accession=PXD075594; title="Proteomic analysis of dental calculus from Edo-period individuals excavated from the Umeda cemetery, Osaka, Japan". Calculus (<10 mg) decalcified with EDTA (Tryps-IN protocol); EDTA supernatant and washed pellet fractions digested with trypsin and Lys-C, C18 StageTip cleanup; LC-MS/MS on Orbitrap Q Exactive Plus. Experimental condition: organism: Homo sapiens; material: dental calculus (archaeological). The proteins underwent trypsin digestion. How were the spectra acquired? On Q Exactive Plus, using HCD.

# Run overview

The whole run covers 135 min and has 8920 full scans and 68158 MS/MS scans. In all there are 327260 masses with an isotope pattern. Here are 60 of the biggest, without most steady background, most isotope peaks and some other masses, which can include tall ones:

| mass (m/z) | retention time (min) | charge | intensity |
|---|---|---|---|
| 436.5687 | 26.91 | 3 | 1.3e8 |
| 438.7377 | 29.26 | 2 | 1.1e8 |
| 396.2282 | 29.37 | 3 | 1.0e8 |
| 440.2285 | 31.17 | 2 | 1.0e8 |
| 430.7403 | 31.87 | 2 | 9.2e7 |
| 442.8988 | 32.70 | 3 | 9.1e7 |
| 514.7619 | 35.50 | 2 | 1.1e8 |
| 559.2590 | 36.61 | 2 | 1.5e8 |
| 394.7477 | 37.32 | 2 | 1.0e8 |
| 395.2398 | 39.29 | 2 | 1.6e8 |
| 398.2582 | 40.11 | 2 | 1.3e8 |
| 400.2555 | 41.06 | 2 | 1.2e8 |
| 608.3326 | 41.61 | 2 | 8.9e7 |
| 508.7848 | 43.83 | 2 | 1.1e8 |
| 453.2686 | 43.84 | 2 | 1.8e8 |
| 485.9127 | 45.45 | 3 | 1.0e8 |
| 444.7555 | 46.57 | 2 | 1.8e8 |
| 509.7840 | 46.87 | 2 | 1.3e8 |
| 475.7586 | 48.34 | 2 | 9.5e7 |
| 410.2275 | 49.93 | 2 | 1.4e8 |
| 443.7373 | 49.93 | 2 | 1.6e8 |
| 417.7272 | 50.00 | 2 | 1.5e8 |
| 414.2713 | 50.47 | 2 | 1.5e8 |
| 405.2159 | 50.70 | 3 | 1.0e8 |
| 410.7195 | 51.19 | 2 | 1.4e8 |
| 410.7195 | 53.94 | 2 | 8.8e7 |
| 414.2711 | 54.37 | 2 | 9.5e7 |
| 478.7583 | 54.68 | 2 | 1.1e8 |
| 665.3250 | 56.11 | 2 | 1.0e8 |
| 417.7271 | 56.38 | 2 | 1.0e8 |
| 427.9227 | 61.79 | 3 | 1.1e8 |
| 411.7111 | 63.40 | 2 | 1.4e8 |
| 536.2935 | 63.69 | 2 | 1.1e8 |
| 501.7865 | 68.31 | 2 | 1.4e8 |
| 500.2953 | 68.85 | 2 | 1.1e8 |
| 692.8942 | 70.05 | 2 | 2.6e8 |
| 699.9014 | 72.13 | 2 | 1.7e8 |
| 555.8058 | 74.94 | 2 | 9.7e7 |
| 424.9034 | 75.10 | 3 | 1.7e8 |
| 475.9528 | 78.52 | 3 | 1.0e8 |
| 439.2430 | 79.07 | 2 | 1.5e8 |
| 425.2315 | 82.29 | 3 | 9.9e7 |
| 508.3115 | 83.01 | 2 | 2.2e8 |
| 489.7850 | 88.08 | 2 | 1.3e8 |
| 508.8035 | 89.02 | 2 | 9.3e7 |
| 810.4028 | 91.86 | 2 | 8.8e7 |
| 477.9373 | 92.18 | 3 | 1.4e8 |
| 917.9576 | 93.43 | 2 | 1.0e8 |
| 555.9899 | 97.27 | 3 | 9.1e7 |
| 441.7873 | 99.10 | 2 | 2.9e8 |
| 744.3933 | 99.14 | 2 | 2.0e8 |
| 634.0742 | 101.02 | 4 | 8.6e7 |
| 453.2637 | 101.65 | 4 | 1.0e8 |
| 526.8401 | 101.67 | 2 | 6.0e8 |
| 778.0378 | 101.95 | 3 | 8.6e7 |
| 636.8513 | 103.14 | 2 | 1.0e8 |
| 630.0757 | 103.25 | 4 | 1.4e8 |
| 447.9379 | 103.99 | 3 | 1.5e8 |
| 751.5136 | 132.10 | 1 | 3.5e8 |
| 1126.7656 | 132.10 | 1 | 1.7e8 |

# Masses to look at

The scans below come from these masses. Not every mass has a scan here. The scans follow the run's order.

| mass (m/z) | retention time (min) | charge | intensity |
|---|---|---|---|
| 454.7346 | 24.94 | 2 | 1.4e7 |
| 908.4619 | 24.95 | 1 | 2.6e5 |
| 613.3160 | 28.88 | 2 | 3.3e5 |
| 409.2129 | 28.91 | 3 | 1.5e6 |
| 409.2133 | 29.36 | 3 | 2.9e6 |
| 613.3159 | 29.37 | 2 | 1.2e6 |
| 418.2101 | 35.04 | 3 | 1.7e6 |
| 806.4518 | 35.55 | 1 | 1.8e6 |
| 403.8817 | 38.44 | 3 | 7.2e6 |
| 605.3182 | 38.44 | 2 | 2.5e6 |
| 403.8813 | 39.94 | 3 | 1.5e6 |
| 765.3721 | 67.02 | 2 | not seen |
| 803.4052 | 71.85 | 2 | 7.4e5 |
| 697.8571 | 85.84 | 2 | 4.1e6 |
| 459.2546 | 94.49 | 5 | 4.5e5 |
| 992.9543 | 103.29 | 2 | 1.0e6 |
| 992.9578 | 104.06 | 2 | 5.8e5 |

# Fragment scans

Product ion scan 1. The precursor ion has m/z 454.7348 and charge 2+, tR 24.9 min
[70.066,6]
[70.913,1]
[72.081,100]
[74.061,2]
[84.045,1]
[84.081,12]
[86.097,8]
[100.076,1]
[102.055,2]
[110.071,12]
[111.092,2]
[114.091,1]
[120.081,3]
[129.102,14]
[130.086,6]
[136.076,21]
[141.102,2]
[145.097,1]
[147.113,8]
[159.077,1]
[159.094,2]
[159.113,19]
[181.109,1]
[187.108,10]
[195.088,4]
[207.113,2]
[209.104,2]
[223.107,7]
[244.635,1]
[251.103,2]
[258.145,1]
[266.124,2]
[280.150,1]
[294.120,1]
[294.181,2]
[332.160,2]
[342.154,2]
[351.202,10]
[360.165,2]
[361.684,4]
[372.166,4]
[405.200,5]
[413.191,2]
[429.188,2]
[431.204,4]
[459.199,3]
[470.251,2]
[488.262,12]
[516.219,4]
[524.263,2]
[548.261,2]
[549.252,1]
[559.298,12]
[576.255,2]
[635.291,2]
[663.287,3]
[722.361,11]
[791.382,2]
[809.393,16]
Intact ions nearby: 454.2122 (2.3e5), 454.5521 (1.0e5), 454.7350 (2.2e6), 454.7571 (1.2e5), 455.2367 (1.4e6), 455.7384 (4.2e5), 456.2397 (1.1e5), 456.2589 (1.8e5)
Sequence: VSYAHGFK
Confidence in the match: 0.99
Ions assigned: 147.11 -> y1, 294.18 -> y2, 351.20 -> y3, 488.26 -> y4, 244.64 -> y4++, 559.30 -> y5, 280.15 -> y5++, 722.36 -> y6, 361.68 -> y6++, 809.39 -> y7, 405.20 -> y7++, 187.11 -> b2, 129.10 -> y1-H2O, 130.09 -> y1-NH3, 470.25 -> y4-H2O, 791.38 -> y7-H2O, 332.16 -> b3-H2O, 159.11 -> a2, 181.11 -> AH-CO internal, 195.09 -> HG internal, 209.10 -> AH internal, 223.11 -> SY-CO internal, 251.10 -> SY internal, 266.12 -> AHG internal, 342.15 -> HGF internal, 372.17 -> YAH internal, 413.19 -> AHGF internal, 429.19 -> YAHG internal, 459.20 -> SYAH internal, 72.08 -> imm V, 84.08 -> imm K-NH3, 110.07 -> imm H, 120.08 -> imm F, 136.08 -> imm Y

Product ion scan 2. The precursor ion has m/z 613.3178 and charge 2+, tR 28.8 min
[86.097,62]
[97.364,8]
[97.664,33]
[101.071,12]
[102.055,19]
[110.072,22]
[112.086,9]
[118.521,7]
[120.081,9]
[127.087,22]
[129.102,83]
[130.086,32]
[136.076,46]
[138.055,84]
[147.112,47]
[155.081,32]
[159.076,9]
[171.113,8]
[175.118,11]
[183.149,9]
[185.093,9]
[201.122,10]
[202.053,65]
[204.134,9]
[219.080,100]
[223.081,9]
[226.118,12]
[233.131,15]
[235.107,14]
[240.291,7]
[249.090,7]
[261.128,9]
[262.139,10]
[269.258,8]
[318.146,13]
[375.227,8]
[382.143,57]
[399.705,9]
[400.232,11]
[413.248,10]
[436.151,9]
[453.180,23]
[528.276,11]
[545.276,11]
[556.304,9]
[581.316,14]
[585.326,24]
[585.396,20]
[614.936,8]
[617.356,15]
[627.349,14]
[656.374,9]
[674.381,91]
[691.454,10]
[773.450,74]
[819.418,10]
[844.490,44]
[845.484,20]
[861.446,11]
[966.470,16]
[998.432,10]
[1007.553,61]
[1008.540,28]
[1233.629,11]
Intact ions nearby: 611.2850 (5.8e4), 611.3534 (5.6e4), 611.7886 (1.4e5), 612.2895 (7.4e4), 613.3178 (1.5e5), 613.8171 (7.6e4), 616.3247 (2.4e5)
Sequence: AM(ox)YAVGGGKLN(deam)K
Confidence in the match: 0.99
Ions assigned: 147.11 -> y1, 262.14 -> y2, 375.23 -> y3, 617.36 -> y6, 674.38 -> y7, 773.45 -> y8, 844.49 -> y9, 1007.55 -> y10, 219.08 -> b2, 382.14 -> b3, 453.18 -> b4, 129.10 -> y1-H2O, 130.09 -> y1-NH3, 155.08 -> b2-CH4SO, 318.15 -> b3-CH4SO, 581.32 -> prec-CH4SO++, 171.11 -> AV internal, 235.11 -> YA internal, 86.10 -> imm L/I, 136.08 -> imm Y

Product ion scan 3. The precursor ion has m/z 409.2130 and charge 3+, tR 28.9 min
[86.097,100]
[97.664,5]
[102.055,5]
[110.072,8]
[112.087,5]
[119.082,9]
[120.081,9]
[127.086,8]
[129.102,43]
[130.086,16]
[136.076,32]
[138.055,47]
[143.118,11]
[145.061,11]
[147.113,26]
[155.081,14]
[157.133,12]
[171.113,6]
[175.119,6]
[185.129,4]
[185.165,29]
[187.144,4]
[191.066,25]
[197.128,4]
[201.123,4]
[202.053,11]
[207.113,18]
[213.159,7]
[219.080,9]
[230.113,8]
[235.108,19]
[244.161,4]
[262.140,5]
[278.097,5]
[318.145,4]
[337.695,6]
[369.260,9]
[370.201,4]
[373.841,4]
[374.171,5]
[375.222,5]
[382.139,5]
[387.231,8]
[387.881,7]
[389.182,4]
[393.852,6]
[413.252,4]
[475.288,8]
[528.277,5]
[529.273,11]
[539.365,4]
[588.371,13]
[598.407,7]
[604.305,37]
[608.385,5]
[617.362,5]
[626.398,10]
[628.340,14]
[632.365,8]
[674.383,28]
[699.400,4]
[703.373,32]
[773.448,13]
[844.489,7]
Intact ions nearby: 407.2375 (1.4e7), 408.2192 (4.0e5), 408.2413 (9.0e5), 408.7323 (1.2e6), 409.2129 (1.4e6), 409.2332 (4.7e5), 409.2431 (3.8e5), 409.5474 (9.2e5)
Same neutral mass as scan 2, at another charge and at about the same time. The peaks in common include scan 2's b3, y1, y2, y3, y6, y7, y8 and y9.
Sequence: AM(ox)YAVGGGKLN(deam)K
Confidence in the match: 0.99
Ions assigned: 147.11 -> y1, 262.14 -> y2, 375.22 -> y3, 617.36 -> y6, 674.38 -> y7, 337.70 -> y7++, 773.45 -> y8, 387.23 -> y8++, 844.49 -> y9, 219.08 -> b2, 382.14 -> b3, 129.10 -> y1-H2O, 130.09 -> y1-NH3, 155.08 -> b2-CH4SO, 318.15 -> b3-CH4SO, 389.18 -> b4-CH4SO, 387.88 -> prec-CH4SO+++, 86.10 -> imm L/I, 136.08 -> imm Y

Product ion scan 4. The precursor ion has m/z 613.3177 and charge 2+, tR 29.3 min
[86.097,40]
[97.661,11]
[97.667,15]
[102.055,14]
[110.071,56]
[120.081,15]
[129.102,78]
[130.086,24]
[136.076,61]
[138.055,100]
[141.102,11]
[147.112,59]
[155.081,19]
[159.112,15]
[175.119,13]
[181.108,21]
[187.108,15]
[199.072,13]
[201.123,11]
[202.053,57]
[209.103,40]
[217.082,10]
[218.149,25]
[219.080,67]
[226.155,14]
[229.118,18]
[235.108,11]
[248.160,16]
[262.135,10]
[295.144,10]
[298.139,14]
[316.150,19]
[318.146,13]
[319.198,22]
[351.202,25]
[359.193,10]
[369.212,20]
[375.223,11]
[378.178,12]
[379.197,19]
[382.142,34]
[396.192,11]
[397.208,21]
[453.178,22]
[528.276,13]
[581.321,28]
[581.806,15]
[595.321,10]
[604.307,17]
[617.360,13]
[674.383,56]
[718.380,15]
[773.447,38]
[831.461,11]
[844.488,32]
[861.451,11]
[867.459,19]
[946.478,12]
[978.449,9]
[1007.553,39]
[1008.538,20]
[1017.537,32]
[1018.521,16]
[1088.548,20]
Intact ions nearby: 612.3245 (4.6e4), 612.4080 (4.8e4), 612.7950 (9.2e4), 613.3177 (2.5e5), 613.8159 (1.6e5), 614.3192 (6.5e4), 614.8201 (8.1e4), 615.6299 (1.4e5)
The same precursor as scan 2 and at about the same time. Recurring here: that scan's b4, y1, y3, y6, y7, y8, y9 and y10.
Sequence: AM(ox)YAVGGGKLN(deam)K
Confidence in the match: 0.99
Ions assigned: 147.11 -> y1, 375.22 -> y3, 617.36 -> y6, 674.38 -> y7, 773.45 -> y8, 844.49 -> y9, 1007.55 -> y10, 219.08 -> b2, 382.14 -> b3, 453.18 -> b4, 129.10 -> y1-H2O, 130.09 -> y1-NH3, 155.08 -> b2-CH4SO, 318.15 -> b3-CH4SO, 946.48 -> b10-H2O, 604.31 -> prec-H2O++, 86.10 -> imm L/I, 136.08 -> imm Y

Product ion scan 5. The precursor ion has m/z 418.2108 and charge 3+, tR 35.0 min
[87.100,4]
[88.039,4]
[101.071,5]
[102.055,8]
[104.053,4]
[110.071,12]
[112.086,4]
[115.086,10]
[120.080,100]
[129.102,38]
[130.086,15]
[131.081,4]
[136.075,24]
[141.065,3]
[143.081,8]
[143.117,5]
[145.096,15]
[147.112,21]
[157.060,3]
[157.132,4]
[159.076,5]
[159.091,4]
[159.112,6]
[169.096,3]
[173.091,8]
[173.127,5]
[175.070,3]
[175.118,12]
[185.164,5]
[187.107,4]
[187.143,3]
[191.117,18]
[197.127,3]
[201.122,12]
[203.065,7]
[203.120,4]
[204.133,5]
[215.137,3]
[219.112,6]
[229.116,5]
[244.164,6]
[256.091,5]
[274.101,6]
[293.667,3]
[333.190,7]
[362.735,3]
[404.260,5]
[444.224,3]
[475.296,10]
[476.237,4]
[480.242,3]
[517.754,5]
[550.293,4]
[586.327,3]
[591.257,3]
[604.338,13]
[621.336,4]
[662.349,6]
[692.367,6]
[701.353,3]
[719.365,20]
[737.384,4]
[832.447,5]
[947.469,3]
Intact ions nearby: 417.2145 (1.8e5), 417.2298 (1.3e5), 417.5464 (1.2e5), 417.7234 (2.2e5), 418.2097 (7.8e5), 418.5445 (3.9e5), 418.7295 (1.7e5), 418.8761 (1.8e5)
Sequence: FASDLDEATRK
Confidence in the match: 0.99
Ions assigned: 147.11 -> y1, 404.26 -> y3, 475.30 -> y4, 604.34 -> y5, 719.37 -> y6, 832.45 -> y7, 947.47 -> y8, 517.75 -> y9++, 219.11 -> b2, 129.10 -> y1-H2O, 130.09 -> y1-NH3, 586.33 -> y5-H2O, 293.67 -> y5-H2O++, 701.35 -> y6-H2O, 191.12 -> a2, 131.08 -> AS-CO internal, 141.07 -> AS-H2O internal, 145.10 -> AT-CO internal, 159.08 -> AS internal, 173.09 -> AT internal, 175.07 -> SD-CO internal, 201.12 -> DL-CO internal, 203.07 -> SD internal, 229.12 -> DL internal, 256.09 -> ASD-H2O internal, 274.10 -> ASD internal, 88.04 -> imm D, 102.06 -> imm E, 112.09 -> imm R-NH3, 120.08 -> imm F

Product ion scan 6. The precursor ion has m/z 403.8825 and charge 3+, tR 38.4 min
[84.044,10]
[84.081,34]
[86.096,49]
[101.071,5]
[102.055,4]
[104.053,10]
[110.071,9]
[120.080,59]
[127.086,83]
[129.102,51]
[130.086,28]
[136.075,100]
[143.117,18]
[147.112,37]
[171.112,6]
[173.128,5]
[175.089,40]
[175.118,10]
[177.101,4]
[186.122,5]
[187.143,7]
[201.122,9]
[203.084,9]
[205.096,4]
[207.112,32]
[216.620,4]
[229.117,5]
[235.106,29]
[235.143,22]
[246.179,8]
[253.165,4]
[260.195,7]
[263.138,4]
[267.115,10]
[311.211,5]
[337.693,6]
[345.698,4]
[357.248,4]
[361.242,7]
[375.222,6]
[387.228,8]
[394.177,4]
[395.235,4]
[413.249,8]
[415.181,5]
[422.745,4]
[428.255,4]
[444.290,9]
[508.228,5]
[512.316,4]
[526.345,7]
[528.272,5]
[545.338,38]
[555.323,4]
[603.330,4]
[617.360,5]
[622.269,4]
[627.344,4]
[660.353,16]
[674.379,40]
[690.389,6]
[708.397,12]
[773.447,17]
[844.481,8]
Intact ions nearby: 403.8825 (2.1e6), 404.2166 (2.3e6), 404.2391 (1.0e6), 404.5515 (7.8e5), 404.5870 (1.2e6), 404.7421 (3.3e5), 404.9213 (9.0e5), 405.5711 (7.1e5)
Relative to scan 3, the neutral mass is about 15.99 Da lighter. The peaks in common include scan 3's y1, y3, y6, y7, y7++, y8, y8++ and y9. Moved by the same mass: scan 3's b2 to 203.08.
Sequence: AMYAVGGGKLN(deam)K
Confidence in the match: 0.98
Ions assigned: 147.11 -> y1, 375.22 -> y3, 617.36 -> y6, 674.38 -> y7, 337.69 -> y7++, 773.45 -> y8, 387.23 -> y8++, 844.48 -> y9, 422.75 -> y9++, 203.08 -> b2, 129.10 -> y1-H2O, 130.09 -> y1-NH3, 175.09 -> a2, 84.08 -> imm K-NH3, 86.10 -> imm L/I, 104.05 -> imm M, 136.08 -> imm Y

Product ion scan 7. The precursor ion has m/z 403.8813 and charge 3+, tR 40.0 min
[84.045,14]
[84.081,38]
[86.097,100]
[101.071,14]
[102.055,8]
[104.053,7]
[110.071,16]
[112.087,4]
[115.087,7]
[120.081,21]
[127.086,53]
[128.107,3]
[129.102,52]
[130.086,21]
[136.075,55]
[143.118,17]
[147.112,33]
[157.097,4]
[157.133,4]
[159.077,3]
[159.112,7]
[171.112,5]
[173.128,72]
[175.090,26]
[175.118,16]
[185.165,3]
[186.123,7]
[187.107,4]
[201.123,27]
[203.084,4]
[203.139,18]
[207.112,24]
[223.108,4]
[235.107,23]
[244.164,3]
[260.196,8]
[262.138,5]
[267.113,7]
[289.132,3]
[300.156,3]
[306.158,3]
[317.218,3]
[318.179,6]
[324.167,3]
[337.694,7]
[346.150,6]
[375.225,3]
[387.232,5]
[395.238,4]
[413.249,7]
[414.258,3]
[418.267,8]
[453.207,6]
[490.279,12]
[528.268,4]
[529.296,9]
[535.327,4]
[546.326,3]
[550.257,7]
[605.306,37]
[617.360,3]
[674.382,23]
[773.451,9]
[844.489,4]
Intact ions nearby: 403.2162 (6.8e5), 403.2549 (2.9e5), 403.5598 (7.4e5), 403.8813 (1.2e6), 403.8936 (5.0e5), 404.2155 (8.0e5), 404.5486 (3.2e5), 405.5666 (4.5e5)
Same precursor as scan 6, but 2 min later. Shared peaks include that scan's y1, y3, y6, y7, y7++, y8, y8++ and y9.
Sequence: AMYAVGGGKLN(deam)K
Confidence in the match: 0.99
Ions assigned: 147.11 -> y1, 262.14 -> y2, 375.23 -> y3, 617.36 -> y6, 674.38 -> y7, 337.69 -> y7++, 773.45 -> y8, 387.23 -> y8++, 844.49 -> y9, 203.08 -> b2, 129.10 -> y1-H2O, 130.09 -> y1-NH3, 175.09 -> a2, 84.08 -> imm K-NH3, 86.10 -> imm L/I, 104.05 -> imm M, 136.08 -> imm Y

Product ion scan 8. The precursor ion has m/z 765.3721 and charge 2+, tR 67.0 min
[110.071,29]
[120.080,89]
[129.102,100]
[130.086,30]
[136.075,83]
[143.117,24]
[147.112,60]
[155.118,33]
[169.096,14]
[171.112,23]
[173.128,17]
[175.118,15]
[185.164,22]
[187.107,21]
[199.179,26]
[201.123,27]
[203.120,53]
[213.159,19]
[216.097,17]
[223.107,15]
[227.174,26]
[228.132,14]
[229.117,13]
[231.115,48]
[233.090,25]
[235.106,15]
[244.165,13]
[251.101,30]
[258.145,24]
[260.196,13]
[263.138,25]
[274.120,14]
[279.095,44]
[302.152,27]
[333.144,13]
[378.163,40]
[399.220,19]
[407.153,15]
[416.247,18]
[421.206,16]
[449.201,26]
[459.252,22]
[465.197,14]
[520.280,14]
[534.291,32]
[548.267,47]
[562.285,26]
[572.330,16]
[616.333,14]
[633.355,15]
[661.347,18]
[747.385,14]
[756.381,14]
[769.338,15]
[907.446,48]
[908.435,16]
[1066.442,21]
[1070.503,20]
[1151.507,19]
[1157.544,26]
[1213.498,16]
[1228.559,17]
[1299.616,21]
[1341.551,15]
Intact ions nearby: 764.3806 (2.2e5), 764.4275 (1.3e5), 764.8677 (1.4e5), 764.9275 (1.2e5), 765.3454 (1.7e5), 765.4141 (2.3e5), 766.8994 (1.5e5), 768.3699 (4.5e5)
Sequence: VMAASYGYDISGPAK
Confidence in the match: 0.99
Ions assigned: 147.11 -> y1, 459.25 -> y5, 572.33 -> y6, 907.45 -> y9, 1070.50 -> y10, 1157.54 -> y11, 1228.56 -> y12, 1299.62 -> y13, 231.12 -> b2, 302.15 -> b3, 129.10 -> y1-H2O, 130.09 -> y1-NH3, 201.12 -> y2-NH3, 203.12 -> a2, 258.15 -> ISG internal, 274.12 -> MAA internal, 449.20 -> GYDI internal, 136.08 -> imm Y

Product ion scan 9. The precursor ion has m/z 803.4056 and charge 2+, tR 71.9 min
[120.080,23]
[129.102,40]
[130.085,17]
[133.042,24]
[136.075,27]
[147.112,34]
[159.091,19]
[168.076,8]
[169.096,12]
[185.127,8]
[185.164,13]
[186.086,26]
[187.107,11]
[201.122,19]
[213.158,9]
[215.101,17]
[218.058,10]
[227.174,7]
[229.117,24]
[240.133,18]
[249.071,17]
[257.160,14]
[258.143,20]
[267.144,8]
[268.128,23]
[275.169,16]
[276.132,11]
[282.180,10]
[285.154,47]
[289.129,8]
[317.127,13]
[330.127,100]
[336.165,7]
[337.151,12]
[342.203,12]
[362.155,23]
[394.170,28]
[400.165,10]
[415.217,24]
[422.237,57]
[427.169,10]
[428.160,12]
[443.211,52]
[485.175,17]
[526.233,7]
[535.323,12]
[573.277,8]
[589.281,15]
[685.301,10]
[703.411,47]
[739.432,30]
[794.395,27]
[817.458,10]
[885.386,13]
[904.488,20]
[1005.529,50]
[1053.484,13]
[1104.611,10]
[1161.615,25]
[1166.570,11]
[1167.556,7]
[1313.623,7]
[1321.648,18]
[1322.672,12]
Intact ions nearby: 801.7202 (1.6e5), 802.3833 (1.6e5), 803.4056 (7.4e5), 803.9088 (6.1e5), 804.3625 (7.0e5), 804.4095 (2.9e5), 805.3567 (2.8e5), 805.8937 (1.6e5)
Sequence: QGVC(cam)GVTSNPAIFQK
Confidence in the match: 0.99
Ions assigned: 147.11 -> y1, 275.17 -> y2, 422.24 -> y3, 535.32 -> y4, 703.41 -> y6, 817.46 -> y7, 904.49 -> y8, 1005.53 -> y9, 1161.62 -> y11, 1321.65 -> y12, 186.09 -> b2, 285.15 -> b3, 129.10 -> y1-H2O, 130.09 -> y1-NH3, 258.14 -> y2-NH3, 168.08 -> b2-H2O, 267.14 -> b3-H2O, 268.13 -> b3-NH3, 427.17 -> b4-H2O, 428.16 -> b4-NH3, 485.18 -> b5-NH3, 885.39 -> b9-H2O, 1313.62 -> b13-H2O, 257.16 -> a3, 794.40 -> prec-H2O++, 169.10 -> PA internal, 185.13 -> AI internal, 201.12 -> VT internal, 218.06 -> C(cam)G internal, 276.13 -> FQ internal, 282.18 -> PAI internal, 317.13 -> GVC(cam) internal, 120.08 -> imm F, 133.04 -> imm C(cam)

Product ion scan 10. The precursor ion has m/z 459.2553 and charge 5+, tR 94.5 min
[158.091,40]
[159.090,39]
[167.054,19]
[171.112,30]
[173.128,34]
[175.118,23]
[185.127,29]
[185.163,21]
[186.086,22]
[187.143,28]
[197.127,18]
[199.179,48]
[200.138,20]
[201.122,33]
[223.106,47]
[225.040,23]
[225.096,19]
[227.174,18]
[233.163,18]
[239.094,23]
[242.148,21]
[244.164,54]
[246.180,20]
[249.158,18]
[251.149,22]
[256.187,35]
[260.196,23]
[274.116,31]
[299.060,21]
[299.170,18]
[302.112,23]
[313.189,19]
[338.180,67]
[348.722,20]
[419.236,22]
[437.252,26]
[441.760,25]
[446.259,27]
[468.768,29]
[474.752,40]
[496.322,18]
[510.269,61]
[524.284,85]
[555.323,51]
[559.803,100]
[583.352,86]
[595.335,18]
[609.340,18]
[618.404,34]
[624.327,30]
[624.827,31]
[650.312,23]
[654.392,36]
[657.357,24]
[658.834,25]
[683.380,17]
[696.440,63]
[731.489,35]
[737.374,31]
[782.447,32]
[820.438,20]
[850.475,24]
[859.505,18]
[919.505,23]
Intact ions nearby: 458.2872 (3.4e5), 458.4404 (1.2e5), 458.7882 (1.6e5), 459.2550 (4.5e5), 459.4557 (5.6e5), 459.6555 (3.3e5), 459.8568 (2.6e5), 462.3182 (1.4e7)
Sequence: VGRIIDQHQAVESYLSHLVK
Confidence in the match: 0.99
Ions assigned: 246.18 -> y2, 496.32 -> y4, 583.35 -> y5, 696.44 -> y6, 348.72 -> y6++, 859.51 -> y7, 654.39 -> b6, 782.45 -> b7, 919.51 -> b8, 524.28 -> b9++, 559.80 -> b10++, 609.34 -> b11++, 299.17 -> QAV internal, 338.18 -> LSH internal

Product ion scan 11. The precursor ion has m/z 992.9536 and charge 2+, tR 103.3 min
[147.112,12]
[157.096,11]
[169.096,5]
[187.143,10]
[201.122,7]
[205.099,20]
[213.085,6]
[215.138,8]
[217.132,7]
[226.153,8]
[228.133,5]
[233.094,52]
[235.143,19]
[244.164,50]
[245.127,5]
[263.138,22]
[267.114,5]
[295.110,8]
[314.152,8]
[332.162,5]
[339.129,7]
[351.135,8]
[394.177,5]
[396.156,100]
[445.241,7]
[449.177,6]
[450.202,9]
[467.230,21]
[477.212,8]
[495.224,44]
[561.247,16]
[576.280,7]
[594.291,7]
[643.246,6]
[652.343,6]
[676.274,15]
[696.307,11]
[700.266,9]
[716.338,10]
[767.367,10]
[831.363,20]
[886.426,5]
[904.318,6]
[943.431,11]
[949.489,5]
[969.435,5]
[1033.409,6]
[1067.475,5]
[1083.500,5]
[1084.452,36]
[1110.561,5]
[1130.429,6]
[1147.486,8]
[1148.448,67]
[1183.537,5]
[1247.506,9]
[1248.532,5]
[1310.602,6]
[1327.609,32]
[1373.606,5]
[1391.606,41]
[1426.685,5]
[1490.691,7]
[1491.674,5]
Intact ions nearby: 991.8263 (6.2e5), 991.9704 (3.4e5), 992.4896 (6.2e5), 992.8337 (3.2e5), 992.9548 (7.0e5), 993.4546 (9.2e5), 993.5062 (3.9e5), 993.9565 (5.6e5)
Sequence: TMYVVPFGM(ox)GPLDSDDPK
Confidence in the match: 0.99
Ions assigned: 147.11 -> y1, 244.16 -> y2, 561.25 -> y5, 676.27 -> y6, 943.43 -> y9, 1147.49 -> y11, 1391.61 -> y13, 696.31 -> y13++, 233.09 -> b2, 396.16 -> b3, 495.22 -> b4, 594.29 -> b5, 226.15 -> y2-H2O, 1327.61 -> y13-CH4SO, 1373.61 -> y13-H2O, 477.21 -> b4-H2O, 576.28 -> b5-H2O, 205.10 -> a2, 467.23 -> a4, 213.09 -> DP internal, 217.13 -> PF-CO internal, 235.14 -> YV-CO internal, 245.13 -> PF internal, 263.14 -> YV internal, 267.11 -> MY-CO internal, 295.11 -> MY internal, 394.18 -> MYV internal

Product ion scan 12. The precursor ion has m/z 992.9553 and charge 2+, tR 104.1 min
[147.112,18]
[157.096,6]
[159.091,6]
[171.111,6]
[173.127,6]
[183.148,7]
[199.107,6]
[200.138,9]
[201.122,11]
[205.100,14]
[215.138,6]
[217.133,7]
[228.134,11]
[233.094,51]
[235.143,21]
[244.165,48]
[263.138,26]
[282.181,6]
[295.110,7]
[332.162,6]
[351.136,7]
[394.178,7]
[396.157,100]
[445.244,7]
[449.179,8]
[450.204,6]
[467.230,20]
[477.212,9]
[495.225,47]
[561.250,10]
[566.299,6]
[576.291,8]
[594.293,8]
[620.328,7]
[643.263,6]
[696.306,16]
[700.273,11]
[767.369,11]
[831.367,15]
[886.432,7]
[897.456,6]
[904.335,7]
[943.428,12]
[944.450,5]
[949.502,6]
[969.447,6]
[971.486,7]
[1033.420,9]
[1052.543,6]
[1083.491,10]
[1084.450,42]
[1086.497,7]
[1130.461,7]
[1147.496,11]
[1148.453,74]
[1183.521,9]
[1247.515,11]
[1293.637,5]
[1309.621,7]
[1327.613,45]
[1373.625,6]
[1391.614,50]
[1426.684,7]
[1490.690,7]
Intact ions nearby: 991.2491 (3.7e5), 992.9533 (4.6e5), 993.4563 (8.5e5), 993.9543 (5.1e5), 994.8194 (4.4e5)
Same precursor as scan 11. Recurring here: scan 11's b5, y1, y2, y5, y9, y11, y13 and y13++.
Sequence: TMYVVPFGM(ox)GPLDSDDPK
Confidence in the match: 0.99
Ions assigned: 147.11 -> y1, 244.17 -> y2, 561.25 -> y5, 943.43 -> y9, 1147.50 -> y11, 1391.61 -> y13, 696.31 -> y13++, 1490.69 -> y14, 233.09 -> b2, 396.16 -> b3, 495.23 -> b4, 594.29 -> b5, 1309.62 -> b12, 1083.49 -> y11-CH4SO, 1130.46 -> y11-NH3, 1327.61 -> y13-CH4SO, 1426.68 -> y14-CH4SO, 477.21 -> b4-H2O, 576.29 -> b5-H2O, 205.10 -> a2, 467.23 -> a4, 566.30 -> a5, 235.14 -> YV-CO internal, 263.14 -> YV internal, 295.11 -> MY internal, 394.18 -> MYV internal

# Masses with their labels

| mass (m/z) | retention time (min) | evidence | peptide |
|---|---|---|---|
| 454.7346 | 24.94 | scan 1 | VSYAHGFK |
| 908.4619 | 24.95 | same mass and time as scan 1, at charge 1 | VSYAHGFK |
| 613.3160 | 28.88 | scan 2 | AM(ox)YAVGGGKLN(deam)K |
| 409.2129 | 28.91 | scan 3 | AM(ox)YAVGGGKLN(deam)K |
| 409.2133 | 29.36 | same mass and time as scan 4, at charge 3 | AM(ox)YAVGGGKLN(deam)K |
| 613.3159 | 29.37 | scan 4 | AM(ox)YAVGGGKLN(deam)K |
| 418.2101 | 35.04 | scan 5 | FASDLDEATRK |
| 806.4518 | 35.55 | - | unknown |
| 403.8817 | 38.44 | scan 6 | AMYAVGGGKLN(deam)K |
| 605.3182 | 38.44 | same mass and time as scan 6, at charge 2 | AMYAVGGGKLN(deam)K |
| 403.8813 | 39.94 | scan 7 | AMYAVGGGKLN(deam)K |
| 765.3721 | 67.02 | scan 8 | VMAASYGYDISGPAK |
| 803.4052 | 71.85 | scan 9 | QGVC(cam)GVTSNPAIFQK |
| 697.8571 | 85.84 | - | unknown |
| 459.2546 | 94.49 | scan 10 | VGRIIDQHQAVESYLSHLVK |
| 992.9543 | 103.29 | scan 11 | TMYVVPFGM(ox)GPLDSDDPK |
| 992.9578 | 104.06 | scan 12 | TMYVVPFGM(ox)GPLDSDDPK |